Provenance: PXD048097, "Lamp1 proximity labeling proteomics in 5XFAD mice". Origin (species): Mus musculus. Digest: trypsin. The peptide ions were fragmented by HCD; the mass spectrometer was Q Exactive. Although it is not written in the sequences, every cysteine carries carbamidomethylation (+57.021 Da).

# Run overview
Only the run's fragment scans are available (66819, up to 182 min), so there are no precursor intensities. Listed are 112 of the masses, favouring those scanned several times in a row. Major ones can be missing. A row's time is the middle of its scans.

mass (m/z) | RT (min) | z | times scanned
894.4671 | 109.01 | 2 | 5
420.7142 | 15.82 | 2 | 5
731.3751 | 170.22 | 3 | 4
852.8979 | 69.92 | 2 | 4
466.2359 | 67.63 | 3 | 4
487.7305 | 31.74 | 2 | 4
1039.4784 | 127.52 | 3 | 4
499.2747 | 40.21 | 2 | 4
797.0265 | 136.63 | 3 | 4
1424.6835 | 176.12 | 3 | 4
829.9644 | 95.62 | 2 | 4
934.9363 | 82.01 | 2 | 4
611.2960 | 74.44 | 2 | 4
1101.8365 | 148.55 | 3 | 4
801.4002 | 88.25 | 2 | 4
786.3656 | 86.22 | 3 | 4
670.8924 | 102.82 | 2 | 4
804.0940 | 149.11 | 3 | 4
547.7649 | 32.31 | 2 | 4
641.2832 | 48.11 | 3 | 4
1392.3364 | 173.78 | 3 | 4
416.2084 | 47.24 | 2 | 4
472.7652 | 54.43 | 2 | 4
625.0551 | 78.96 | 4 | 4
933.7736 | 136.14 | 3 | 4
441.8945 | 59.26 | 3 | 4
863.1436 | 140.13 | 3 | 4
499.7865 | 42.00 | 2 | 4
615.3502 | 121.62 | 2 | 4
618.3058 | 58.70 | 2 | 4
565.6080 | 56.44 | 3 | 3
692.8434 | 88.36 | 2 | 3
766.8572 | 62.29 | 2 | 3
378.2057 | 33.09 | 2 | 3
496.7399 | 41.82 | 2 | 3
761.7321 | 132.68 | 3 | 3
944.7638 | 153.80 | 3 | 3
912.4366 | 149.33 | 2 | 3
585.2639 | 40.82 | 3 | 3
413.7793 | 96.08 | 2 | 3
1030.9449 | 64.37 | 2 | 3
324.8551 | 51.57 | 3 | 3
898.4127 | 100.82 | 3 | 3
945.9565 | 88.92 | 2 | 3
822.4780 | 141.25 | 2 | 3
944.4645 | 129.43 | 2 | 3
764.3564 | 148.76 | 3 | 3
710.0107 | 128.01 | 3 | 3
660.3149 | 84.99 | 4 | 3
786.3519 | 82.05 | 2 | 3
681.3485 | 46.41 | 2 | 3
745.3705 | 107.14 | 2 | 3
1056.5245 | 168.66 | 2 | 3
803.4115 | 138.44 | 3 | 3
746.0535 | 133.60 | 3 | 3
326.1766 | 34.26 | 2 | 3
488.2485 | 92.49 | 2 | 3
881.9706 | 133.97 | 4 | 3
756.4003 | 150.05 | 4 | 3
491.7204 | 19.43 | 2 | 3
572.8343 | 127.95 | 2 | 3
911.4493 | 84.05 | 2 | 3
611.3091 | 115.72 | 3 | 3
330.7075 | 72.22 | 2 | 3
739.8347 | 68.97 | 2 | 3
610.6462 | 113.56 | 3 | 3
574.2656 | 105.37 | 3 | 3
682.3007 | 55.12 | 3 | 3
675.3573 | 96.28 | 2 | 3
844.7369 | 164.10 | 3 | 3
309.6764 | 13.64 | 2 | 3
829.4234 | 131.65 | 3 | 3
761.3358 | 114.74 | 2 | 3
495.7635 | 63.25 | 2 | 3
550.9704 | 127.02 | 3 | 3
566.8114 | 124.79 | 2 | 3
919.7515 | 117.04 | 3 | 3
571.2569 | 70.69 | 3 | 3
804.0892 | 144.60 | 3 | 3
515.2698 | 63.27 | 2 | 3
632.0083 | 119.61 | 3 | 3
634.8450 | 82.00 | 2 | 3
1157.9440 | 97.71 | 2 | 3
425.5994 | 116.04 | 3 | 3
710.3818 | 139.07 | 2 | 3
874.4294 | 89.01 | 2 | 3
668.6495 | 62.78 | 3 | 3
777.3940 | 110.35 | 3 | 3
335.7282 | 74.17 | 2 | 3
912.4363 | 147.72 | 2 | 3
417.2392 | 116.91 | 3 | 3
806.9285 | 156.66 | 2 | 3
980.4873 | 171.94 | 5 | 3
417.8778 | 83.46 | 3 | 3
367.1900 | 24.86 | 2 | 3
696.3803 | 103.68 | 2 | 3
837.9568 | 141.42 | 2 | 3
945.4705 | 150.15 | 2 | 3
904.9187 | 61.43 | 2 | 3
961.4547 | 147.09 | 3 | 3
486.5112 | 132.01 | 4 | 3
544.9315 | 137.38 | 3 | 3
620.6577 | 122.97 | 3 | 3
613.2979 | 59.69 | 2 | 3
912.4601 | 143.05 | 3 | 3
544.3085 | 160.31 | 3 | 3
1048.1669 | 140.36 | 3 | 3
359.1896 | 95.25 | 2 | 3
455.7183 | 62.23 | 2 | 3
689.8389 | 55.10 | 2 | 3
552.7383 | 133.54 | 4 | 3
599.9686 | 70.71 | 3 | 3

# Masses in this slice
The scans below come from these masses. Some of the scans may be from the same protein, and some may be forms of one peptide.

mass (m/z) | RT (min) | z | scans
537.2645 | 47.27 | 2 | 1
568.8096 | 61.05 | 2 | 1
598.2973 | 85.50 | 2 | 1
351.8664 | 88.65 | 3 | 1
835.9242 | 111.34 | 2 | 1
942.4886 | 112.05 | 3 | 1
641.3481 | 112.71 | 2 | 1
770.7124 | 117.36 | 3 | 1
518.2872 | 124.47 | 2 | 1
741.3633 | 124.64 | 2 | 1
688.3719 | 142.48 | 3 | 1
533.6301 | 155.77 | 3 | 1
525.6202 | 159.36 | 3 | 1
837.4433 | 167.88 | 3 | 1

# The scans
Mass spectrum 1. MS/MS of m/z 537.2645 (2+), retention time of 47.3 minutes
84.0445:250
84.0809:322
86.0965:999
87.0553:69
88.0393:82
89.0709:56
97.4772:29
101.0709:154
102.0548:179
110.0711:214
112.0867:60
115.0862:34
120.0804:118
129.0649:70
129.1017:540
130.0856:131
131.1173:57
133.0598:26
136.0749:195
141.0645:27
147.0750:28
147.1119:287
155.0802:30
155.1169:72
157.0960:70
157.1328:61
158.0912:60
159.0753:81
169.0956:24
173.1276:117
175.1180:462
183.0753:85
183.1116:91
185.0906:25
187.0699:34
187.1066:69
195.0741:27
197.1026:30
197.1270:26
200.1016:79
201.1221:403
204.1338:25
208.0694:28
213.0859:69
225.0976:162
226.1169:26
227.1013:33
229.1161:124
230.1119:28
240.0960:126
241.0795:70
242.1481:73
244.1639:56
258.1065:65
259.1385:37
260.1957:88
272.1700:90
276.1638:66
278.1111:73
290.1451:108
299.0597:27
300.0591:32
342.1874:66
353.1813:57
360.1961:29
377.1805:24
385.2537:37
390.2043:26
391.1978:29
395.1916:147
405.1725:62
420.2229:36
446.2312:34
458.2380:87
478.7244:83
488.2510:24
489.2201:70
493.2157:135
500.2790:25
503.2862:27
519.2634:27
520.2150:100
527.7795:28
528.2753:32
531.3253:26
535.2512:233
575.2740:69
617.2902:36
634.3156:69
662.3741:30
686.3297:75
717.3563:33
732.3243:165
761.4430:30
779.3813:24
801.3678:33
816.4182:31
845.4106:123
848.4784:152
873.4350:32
Plausible peptides:
#1 DIIDEQGQR (prob. 99%)
From: Ryanodine receptor 2 (Ryr2, E9Q401)
Explained peaks: {"y1": 175.1180, "y3": 360.1961, "y4": 488.2510, "y5": 617.2902, "y6": 732.3243, "y7": 845.4106, "b2": 229.1161, "y1-NH3": 158.0912, "y3-H2O": 342.1874, "a1": 88.0393, "a2": 201.1221, "imm. E-H2O": 84.0445, "imm. L/I": 86.0965, "imm. Q": 101.0709, "imm. E": 102.0548, "imm. R-NH3": 112.0867}

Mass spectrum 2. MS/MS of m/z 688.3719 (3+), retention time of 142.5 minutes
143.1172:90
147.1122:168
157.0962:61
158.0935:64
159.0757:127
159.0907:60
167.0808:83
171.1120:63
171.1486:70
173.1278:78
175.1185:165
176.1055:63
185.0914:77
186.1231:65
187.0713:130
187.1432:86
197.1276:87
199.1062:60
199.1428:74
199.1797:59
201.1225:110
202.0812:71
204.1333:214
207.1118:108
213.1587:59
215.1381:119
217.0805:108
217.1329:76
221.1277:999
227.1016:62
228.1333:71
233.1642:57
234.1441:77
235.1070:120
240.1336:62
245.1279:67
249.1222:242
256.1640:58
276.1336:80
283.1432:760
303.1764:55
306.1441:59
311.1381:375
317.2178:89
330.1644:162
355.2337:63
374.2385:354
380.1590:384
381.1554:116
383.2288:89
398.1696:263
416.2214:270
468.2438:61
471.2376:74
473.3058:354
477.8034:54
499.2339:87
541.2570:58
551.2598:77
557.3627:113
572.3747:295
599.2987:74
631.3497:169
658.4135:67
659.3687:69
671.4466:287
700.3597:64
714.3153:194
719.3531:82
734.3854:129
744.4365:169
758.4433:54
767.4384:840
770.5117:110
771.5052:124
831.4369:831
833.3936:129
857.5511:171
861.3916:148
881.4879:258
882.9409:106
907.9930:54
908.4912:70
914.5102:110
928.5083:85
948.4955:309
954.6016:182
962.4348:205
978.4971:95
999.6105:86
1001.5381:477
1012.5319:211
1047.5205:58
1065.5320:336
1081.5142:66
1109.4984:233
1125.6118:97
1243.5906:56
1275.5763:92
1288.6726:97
Plausible peptides:
#1 TFYGLHQDFPSVVVVGLGK (prob. 99%)
From: Cytosol aminopeptidase (Lap3, Q9CPY7)
Explained peaks: {"y1": 147.1122, "y2": 204.1333, "y3": 317.2178, "y4": 374.2385, "y5": 473.3058, "y6": 572.3747, "y7": 671.4466, "y8": 770.5117, "y9": 857.5511, "y10": 954.6016, "y10^2+": 477.8034, "y17^2+": 907.9930, "b2": 249.1222, "b6": 719.3531, "b8": 962.4348, "b9": 1109.4984, "y2-H2O": 186.1231, "b11-H2O": 1275.5763, "a2": 221.1277, "a9": 1081.5142, "internal-GLG": 228.1333, "internal-VVG": 256.1640, "internal-VVVG": 355.2337, "internal-PSVV": 383.2288, "internal-YGLH": 471.2376, "y17^2+ M+1": 908.4912}

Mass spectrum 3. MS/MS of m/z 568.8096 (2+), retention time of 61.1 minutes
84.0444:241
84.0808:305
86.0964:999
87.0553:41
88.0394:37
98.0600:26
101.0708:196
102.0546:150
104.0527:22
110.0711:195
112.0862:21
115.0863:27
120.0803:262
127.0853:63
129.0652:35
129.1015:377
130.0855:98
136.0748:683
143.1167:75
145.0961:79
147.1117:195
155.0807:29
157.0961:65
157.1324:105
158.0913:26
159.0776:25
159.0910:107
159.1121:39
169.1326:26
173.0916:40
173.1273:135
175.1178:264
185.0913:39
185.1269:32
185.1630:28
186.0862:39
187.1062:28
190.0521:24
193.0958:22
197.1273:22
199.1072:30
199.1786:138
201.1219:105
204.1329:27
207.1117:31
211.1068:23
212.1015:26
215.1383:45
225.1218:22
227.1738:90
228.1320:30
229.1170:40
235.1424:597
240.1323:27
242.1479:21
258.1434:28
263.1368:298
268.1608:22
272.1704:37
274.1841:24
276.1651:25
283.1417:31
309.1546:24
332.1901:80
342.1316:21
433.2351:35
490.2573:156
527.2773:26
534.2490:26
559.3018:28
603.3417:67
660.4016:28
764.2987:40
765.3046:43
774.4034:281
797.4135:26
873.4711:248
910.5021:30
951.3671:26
Plausible peptides: unassigned

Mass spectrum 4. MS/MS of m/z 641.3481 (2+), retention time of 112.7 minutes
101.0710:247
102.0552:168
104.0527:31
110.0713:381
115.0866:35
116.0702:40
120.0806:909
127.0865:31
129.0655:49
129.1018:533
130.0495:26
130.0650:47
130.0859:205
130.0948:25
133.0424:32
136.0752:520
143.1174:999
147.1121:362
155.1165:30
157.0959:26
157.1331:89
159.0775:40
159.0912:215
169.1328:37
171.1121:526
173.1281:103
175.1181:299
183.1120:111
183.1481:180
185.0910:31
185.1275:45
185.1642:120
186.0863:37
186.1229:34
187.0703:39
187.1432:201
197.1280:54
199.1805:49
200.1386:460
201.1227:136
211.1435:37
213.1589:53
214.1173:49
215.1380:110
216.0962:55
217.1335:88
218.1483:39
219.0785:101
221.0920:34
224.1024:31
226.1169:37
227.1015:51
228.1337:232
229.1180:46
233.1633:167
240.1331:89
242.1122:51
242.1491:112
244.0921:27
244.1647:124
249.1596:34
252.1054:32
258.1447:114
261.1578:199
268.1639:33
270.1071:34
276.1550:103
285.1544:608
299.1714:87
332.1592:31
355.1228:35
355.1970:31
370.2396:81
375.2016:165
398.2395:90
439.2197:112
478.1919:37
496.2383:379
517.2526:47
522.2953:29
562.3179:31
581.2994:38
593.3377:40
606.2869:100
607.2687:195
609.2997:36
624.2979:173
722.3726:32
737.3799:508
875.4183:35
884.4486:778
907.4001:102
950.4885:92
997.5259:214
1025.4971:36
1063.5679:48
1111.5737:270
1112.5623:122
Plausible peptides:
#1 AVNLFLQGYEK (prob. 99%)
From: Ryanodine receptor 2 (Ryr2, E9Q401)
Explained peaks: {"y1": 147.1121, "y2": 276.1550, "y3": 439.2197, "y4": 496.2383, "y5": 624.2979, "y6": 737.3799, "y7": 884.4486, "y8": 997.5259, "y9": 1111.5737, "b2": 171.1121, "b3": 285.1544, "b4": 398.2395, "y1-H2O": 129.1018, "y1-NH3": 130.0859, "y2-H2O": 258.1447, "y5-H2O": 606.2869, "y5-NH3": 607.2687, "a2": 143.1174, "internal-QG": 186.0863, "internal-VN-CO": 186.1229, "internal-NL-CO": 200.1386, "internal-VN": 214.1173, "internal-GY": 221.0920, "internal-NL": 228.1337, "internal-LF-CO": 233.1633, "internal-LQ": 242.1491, "internal-LF": 261.1578, "internal-LQG": 299.1714, "internal-NLF": 375.2016, "internal-QGYE": 478.1919, "imm. Q": 101.0710, "imm. E": 102.0552, "imm. F": 120.0806, "imm. Y": 136.0752}

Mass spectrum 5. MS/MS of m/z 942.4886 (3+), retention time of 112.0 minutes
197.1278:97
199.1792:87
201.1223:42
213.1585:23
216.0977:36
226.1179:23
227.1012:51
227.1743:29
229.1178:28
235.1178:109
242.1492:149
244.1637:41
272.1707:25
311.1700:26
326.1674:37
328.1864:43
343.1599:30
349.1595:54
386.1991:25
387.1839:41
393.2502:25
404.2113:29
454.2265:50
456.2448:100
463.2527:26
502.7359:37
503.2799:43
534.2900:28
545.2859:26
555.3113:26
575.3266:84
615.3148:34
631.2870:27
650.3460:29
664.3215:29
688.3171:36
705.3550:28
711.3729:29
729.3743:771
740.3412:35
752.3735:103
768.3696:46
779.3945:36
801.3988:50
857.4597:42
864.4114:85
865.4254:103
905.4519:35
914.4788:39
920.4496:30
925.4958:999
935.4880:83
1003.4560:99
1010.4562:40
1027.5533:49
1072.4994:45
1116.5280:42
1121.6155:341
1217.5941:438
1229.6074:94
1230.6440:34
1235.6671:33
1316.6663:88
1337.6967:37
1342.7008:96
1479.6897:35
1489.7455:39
Plausible peptides:
#1 LIPHNPNAGLSDLM[Oxidation]TNPVPVPEVQEK (prob. 99%)
From: Ryanodine receptor 2 (Ryr2, E9Q401)
Explained peaks: {"y3": 404.2113, "y4": 503.2799, "y6": 729.3743, "y8": 925.4958, "y8^2+": 463.2527, "y10": 1121.6155, "y11": 1235.6671, "b2": 227.1743, "b5": 575.3266, "b8": 857.4597, "b9": 914.4788, "b10": 1027.5533, "b12^2+": 615.3148, "b13": 1342.7008, "b14": 1489.7455, "y3-H2O": 386.1991, "y3-NH3": 387.1839, "a2": 199.1792, "internal-PV": 197.1278, "internal-LS": 201.1223, "internal-TN": 216.0977, "internal-PE": 227.1012, "internal-DL": 229.1178, "internal-PH": 235.1178, "internal-AGL": 242.1492, "internal-NPV": 311.1700, "internal-VPE": 326.1674, "internal-PHN": 349.1595, "internal-PVPV": 393.2502, "internal-PEVQ": 454.2265, "internal-PHNPNA": 631.2870, "internal-PVPEVQ": 650.3460}

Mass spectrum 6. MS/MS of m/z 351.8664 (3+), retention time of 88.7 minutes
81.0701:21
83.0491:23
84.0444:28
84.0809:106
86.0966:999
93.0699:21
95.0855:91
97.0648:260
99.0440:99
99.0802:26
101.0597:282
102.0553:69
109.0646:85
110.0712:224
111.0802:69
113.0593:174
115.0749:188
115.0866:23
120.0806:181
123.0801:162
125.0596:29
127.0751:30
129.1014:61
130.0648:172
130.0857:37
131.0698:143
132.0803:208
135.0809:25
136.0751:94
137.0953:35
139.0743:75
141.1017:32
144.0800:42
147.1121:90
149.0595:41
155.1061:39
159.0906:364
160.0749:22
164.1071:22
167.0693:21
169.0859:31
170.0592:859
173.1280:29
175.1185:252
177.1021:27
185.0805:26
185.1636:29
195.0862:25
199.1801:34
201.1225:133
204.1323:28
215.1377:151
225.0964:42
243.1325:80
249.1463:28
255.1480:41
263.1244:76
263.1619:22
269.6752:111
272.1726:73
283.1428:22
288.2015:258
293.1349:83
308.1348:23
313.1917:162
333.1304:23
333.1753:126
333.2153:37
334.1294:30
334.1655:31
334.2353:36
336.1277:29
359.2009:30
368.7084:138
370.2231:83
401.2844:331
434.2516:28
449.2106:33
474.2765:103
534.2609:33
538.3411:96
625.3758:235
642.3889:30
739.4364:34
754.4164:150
Plausible peptides:
#1 WLESHLLR (prob. 99%)
From: Coiled-coil domain-containing protein 136 (Ccdc136, Q3TVA9)
Explained peaks: {"y1": 175.1185, "y2": 288.2015, "y3": 401.2844, "y4": 538.3411, "y4^2+": 269.6752, "y5": 625.3758, "y5^2+": 313.1917, "y6": 754.4164, "y7^2+": 434.2516, "y6-H2O^2+": 368.7084, "a2": 272.1726, "imm. E-H2O": 84.0444, "imm. L/I": 86.0966, "imm. E": 102.0553, "imm. H": 110.0712, "imm. W": 159.0906}

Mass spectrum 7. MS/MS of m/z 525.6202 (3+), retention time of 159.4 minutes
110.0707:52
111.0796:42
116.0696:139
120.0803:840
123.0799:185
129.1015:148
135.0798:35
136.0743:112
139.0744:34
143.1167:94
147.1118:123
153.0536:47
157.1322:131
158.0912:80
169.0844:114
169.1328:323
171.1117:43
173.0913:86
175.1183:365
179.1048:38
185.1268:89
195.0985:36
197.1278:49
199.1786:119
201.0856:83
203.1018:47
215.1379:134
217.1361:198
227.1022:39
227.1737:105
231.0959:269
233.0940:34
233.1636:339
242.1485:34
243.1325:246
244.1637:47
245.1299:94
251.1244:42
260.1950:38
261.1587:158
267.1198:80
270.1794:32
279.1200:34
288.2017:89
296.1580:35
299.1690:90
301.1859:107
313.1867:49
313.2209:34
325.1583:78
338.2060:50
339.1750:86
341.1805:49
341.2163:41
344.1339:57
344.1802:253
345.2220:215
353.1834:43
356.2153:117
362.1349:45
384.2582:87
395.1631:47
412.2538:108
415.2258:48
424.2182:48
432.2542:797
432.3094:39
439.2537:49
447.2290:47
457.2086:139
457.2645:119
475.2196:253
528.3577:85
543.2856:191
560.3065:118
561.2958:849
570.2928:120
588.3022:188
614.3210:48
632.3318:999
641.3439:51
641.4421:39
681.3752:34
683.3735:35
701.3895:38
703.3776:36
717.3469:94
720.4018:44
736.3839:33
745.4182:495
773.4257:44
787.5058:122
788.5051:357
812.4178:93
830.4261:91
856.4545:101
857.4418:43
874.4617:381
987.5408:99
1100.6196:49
Plausible peptides:
#1 LMTEIIELAESGIR (prob. 99%)
From: Ryanodine receptor 2 (Ryr2, E9Q401)
Explained peaks: {"y1": 175.1183, "y2": 288.2017, "y3": 345.2220, "y4": 432.2542, "y5": 561.2958, "y6": 632.3318, "y7": 745.4182, "y8": 874.4617, "y9": 987.5408, "y10": 1100.6196, "b2": 245.1299, "b4": 475.2196, "b5": 588.3022, "b6": 701.3895, "b7": 830.4261, "y1-NH3": 158.0912, "y4-NH3": 415.2258, "y5-H2O": 543.2856, "y6-H2O": 614.3210, "y8-H2O": 856.4545, "b4-H2O": 457.2086, "b5-H2O": 570.2928, "b6-H2O": 683.3735, "b7-H2O": 812.4178, "a2": 217.1361, "a5": 560.3065, "internal-GI-CO": 143.1167, "internal-LA-CO": 157.1322, "internal-GI": 171.1117, "internal-AE-CO": 173.0913, "internal-LA": 185.1268, "internal-II-CO": 199.1786, "internal-AE": 201.0856, "internal-TE-CO": 203.1018, "internal-EI-CO": 215.1379, "internal-II": 227.1737, "internal-TE": 231.0959, "internal-MT": 233.0940, "internal-EI": 243.1325, "internal-EII-H2O": 338.2060, "internal-TEI": 344.1802, "internal-EII": 356.2153, "internal-MTE": 362.1349, "internal-TEII": 457.2645}

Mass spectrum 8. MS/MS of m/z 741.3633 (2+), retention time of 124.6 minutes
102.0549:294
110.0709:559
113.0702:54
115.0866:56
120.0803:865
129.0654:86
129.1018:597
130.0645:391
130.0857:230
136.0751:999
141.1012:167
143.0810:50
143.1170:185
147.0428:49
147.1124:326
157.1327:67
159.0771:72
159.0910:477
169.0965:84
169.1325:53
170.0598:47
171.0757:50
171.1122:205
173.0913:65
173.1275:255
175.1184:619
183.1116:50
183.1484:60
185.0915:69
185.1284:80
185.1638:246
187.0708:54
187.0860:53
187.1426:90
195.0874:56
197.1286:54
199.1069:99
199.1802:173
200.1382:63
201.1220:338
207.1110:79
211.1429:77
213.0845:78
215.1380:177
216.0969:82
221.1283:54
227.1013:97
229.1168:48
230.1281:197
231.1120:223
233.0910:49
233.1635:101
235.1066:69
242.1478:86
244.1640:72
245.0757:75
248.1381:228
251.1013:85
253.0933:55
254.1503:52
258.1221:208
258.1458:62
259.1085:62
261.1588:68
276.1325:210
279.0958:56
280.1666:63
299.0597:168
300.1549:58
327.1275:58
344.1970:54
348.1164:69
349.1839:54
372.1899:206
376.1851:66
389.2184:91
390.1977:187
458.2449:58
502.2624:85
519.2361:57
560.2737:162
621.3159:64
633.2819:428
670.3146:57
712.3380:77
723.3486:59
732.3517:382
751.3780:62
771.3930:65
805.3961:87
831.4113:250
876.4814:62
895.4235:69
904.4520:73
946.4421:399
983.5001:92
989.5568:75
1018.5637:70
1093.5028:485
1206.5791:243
Plausible peptides:
#1 QFIFDVVNEGGEK (prob. 90%)
From: Ryanodine receptor 2 (Ryr2, E9Q401)
Explained peaks: {"y1": 147.1124, "y4": 390.1977, "y5": 519.2361, "y6": 633.2819, "y7": 732.3517, "y8": 831.4113, "y9": 946.4421, "y10": 1093.5028, "b2": 276.1325, "b3": 389.2184, "b11": 1206.5791, "y1-H2O": 129.1018, "y1-NH3": 130.0857, "y2-H2O": 258.1458, "b2-H2O": 258.1221, "b2-NH3": 259.1085, "b3-NH3": 372.1899, "a2": 248.1381, "internal-IFD": 376.1851, "imm. E": 102.0549, "imm. F": 120.0803}

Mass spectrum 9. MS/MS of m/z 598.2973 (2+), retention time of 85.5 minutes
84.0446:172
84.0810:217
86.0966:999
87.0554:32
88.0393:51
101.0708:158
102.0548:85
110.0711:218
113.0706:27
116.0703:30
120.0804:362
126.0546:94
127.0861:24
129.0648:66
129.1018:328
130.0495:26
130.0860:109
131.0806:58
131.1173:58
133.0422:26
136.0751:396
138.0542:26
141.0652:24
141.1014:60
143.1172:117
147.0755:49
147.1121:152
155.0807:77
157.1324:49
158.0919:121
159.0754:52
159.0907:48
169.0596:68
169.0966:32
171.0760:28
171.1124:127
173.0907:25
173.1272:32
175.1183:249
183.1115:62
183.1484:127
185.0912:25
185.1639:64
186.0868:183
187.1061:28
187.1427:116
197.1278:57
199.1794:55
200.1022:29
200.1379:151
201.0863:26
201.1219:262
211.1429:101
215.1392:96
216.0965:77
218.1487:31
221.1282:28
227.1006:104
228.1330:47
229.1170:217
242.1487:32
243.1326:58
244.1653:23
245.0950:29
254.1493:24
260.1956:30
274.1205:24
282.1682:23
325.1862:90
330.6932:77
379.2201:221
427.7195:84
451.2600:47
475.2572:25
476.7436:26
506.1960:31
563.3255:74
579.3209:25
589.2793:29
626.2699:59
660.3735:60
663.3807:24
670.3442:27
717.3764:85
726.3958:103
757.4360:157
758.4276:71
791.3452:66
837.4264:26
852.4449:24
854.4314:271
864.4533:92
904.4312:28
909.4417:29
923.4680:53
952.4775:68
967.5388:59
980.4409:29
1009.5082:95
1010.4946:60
Plausible peptides:
#1 NAGPEFQYIR at M+1 (prob. 30%)
Explained peaks: {"y1": 175.1183, "y3": 451.2600, "y4": 579.3209, "y5": 726.3958, "y7": 952.4775, "y7^2+": 476.7436, "y8": 1009.5082, "b2": 186.0868, "y6-H2O": 837.4264, "b2-NH3": 169.0596, "a1": 87.0554, "a2": 158.0919, "p-NH3^2+": 589.2793, "imm. E-H2O": 84.0446, "imm. L/I": 86.0966, "imm. Q": 101.0708, "imm. E": 102.0548, "imm. F": 120.0804, "imm. Y": 136.0751}

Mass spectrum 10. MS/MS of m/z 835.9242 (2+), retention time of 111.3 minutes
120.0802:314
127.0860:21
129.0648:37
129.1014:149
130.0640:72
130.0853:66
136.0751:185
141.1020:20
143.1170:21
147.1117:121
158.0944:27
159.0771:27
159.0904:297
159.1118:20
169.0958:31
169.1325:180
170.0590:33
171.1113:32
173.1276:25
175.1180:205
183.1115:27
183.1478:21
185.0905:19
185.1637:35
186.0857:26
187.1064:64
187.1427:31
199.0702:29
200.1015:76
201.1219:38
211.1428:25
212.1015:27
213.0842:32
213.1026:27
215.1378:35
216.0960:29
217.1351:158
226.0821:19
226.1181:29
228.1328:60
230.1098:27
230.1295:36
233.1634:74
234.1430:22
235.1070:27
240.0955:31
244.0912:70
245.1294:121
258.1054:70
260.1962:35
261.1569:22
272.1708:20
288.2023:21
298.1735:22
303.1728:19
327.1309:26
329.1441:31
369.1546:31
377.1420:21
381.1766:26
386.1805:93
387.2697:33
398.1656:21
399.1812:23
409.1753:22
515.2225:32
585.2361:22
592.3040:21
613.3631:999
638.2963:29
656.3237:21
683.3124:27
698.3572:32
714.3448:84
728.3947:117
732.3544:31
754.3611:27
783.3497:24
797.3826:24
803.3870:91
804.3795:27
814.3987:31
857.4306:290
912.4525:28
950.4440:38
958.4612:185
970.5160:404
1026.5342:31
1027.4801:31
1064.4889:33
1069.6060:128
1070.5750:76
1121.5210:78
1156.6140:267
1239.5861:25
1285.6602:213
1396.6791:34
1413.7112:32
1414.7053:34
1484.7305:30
Plausible peptides:
#1 WAQESVIEDPELVR (prob. 99%)
From: Ryanodine receptor 2 (Ryr2, E9Q401)
Explained peaks: {"y1": 175.1180, "y3": 387.2697, "y5": 613.3631, "y6": 728.3947, "y7": 857.4306, "y8": 970.5160, "y10": 1156.6140, "y11": 1285.6602, "y12": 1413.7112, "b3": 386.1805, "b4": 515.2225, "b7": 814.3987, "y12-NH3": 1396.6791, "y12-H2O^2+": 698.3572, "b3-NH3": 369.1546, "b6-H2O": 683.3124, "b7-NH3": 797.3826, "a2": 230.1295, "internal-SV-CO": 159.1118, "internal-SV-H2O": 169.0958, "internal-DP-CO": 185.0905, "internal-SV": 187.1064, "internal-AQ": 200.1015, "internal-DP": 213.0842, "internal-QE-H2O": 240.0955, "internal-QE": 258.1054, "internal-AQE": 329.1441, "imm. W": 159.0904, "y12 M+1": 1414.7053}

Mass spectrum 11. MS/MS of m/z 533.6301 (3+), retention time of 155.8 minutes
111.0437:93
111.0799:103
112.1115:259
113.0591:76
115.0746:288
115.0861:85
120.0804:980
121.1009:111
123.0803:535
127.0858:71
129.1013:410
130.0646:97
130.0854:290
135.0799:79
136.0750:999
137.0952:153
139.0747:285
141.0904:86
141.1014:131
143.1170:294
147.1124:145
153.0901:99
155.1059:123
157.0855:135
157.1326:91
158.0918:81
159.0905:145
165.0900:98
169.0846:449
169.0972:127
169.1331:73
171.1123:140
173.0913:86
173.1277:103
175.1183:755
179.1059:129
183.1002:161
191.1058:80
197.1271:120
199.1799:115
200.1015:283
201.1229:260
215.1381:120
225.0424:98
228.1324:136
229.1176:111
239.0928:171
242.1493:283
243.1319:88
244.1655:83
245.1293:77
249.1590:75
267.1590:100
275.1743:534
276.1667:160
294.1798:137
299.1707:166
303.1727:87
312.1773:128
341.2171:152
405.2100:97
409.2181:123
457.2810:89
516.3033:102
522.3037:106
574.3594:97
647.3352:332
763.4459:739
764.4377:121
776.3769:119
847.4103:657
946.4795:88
Plausible peptides:
#1 AQVLQLVAELEETR (prob. 99%)
From: Coiled-coil domain-containing protein 136 (Ccdc136, Q3TVA9)
Explained peaks: {"y1": 175.1183, "y2": 276.1667, "y3": 405.2100, "y5": 647.3352, "y6": 776.3769, "y7": 847.4103, "y8": 946.4795, "b2": 200.1015, "b3": 299.1707, "y1-NH3": 158.0918, "b5-H2O": 522.3037, "internal-QVL": 341.2171}

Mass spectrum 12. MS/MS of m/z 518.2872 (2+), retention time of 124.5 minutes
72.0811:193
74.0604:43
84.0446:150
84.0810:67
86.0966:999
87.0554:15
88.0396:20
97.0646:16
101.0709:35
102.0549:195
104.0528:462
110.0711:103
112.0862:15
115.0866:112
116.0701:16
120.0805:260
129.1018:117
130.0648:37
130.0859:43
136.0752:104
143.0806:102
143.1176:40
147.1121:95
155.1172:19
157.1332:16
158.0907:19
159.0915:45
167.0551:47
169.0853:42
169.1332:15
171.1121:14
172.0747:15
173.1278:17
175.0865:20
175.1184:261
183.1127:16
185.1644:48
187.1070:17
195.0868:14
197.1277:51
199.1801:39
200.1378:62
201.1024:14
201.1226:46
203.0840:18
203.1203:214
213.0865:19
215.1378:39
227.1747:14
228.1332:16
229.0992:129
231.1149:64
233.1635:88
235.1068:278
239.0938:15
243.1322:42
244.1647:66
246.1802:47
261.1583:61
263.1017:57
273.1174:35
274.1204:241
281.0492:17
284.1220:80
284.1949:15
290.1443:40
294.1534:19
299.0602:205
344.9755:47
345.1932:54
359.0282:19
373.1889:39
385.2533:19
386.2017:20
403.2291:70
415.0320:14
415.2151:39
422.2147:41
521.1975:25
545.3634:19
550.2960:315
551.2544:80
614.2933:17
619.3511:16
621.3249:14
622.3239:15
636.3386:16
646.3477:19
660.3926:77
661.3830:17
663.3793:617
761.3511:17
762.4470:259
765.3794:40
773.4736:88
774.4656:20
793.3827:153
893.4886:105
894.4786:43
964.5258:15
Plausible peptides:
#1 AAMVLFLDR (prob. 99%)
From: Ryanodine receptor 2 (Ryr2, E9Q401)
Explained peaks: {"y1": 175.1184, "y2": 290.1443, "y3": 403.2291, "y4": 550.2960, "y5": 663.3793, "y6": 762.4470, "y7": 893.4886, "y8": 964.5258, "b2": 143.0806, "b3": 274.1204, "b4": 373.1889, "y1-NH3": 158.0907, "y2-NH3": 273.1174, "y3-NH3": 386.2017, "y5-NH3": 646.3477, "a2": 115.0866, "a4": 345.1932, "internal-AM": 203.0840, "internal-MV-CO": 203.1203, "internal-MV": 231.1149, "internal-LF-CO": 233.1635, "internal-LF": 261.1583, "imm. V": 72.0811, "imm. L/I": 86.0966, "imm. D": 88.0396, "imm. M": 104.0528, "imm. R-NH3": 112.0862, "imm. F": 120.0805}

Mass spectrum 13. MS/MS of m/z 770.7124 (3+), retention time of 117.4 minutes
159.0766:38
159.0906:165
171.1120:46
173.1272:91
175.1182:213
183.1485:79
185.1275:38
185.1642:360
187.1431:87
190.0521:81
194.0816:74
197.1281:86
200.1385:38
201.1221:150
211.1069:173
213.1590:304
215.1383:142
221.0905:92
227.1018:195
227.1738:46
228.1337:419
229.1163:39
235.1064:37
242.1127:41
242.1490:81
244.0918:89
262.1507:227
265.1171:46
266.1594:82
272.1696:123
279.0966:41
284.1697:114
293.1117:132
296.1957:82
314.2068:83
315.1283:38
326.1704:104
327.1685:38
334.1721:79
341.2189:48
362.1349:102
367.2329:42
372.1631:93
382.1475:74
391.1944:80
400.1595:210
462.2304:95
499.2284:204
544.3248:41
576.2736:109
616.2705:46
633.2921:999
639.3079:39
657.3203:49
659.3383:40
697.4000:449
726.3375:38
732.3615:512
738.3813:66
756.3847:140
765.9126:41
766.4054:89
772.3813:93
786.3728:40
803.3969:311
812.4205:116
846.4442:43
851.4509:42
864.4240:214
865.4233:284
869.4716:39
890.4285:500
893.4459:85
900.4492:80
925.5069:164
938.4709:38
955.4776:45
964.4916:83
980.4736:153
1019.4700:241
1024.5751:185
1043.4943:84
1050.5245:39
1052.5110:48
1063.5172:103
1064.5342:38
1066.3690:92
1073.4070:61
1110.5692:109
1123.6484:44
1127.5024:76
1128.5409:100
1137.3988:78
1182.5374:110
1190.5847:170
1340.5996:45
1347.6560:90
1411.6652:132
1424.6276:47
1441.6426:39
Plausible peptides:
#1 VQLGGSDQLGNIM[Oxidation]SGYEFIHK at M+1 (prob. 90%)
From: Tyrosine--tRNA ligase, mitochondrial (Yars2, Q8BYL4)
Explained peaks: {"y2": 284.1697, "y4": 544.3248, "y7": 893.4459, "y8": 980.4736, "y9": 1127.5024, "y12": 1411.6652, "b2": 228.1337, "b3": 341.2189, "b7": 657.3203, "b10": 955.4776, "y2-H2O": 266.1594, "y9-CH4SO": 1063.5172, "y12-CH4SO": 1347.6560, "b2-NH3": 211.1069, "b7-H2O": 639.3079, "b10-NH3": 938.4709, "b11-NH3": 1052.5110, "a2": 200.1385}

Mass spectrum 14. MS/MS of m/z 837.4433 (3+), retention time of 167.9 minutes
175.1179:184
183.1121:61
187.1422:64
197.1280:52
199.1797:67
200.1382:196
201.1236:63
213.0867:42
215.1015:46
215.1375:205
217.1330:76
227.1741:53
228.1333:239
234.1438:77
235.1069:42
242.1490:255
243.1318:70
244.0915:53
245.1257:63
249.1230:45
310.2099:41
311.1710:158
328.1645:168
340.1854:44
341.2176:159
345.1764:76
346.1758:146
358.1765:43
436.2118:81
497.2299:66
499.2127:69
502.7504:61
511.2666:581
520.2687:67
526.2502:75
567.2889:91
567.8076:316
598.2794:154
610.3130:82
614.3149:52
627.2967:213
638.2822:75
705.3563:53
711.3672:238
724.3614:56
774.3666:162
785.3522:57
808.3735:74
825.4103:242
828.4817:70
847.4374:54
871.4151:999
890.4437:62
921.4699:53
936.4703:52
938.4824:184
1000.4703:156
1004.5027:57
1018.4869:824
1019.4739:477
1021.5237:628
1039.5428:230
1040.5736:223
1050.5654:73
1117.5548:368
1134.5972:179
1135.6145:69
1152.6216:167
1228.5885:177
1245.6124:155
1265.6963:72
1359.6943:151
Plausible peptides:
#1 TPGDQVLNLTILQVFPFTYESK (prob. 98%)
From: Probable phospholipid-transporting ATPase IIA (Atp9a, O70228)
Explained peaks: {"y2": 234.1438, "y4": 526.2502, "y5": 627.2967, "y6": 774.3666, "y7": 871.4151, "y7^2+": 436.2118, "y8": 1018.4869, "y9": 1117.5548, "y10": 1245.6124, "b5": 499.2127, "b6": 598.2794, "b7": 711.3672, "b8": 825.4103, "b9": 938.4824, "b10": 1039.5428, "b11": 1152.6216, "b12": 1265.6963, "y3-H2O": 345.1764, "y8-H2O": 1000.4703, "y10-NH3": 1228.5885, "b8-NH3": 808.3735, "b9-NH3": 921.4699, "b10-H2O": 1021.5237, "a3": 228.1333, "internal-LT-CO": 187.1422, "internal-LT-H2O": 197.1280, "internal-IL-CO": 199.1797, "internal-LT": 215.1375, "internal-FP-CO": 217.1330, "internal-IL": 227.1741, "internal-LQ": 242.1490, "internal-DQ": 244.0915, "internal-FP": 245.1257, "internal-FT": 249.1230, "internal-PFT-H2O": 328.1645, "internal-QVL": 341.2176, "internal-PFT": 346.1758, "internal-PFTYE": 638.2822}

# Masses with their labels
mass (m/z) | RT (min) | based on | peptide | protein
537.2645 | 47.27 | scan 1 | DIIDEQGQR | Ryr2
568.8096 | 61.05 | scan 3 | unassigned | -
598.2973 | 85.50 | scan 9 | NAGPEFQYIR at M+1 (only a guess) | -
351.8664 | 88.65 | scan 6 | WLESHLLR | Ccdc136
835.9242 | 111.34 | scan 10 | WAQESVIEDPELVR | Ryr2
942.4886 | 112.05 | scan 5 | LIPHNPNAGLSDLM[Oxidation]TNPVPVPEVQEK | Ryr2
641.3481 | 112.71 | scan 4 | AVNLFLQGYEK | Ryr2
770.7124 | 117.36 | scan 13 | VQLGGSDQLGNIM[Oxidation]SGYEFIHK at M+1 | Yars2
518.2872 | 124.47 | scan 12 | AAMVLFLDR | Ryr2
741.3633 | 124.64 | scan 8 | QFIFDVVNEGGEK | Ryr2
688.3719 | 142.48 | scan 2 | TFYGLHQDFPSVVVVGLGK | Lap3
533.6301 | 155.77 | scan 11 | AQVLQLVAELEETR | Ccdc136
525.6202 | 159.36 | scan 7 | LMTEIIELAESGIR | Ryr2
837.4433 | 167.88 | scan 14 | TPGDQVLNLTILQVFPFTYESK | Atp9a

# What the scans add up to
- Scans 1, 4, 5, 7, 8, 10 and 12: 7 peptides of Ryanodine receptor 2 (Ryr2, E9Q401). These scans cover residues 2068-2081, 2465-2473, 3213-3226, 3615-3625, 3895-3903, 4170-4182 and 4392-4417 of its 4966 residues.
- Scans 6 and 11: 2 peptides of Coiled-coil domain-containing protein 136 (Ccdc136, Q3TVA9). These scans cover residues 61-74 and 266-273 of its 1136 residues.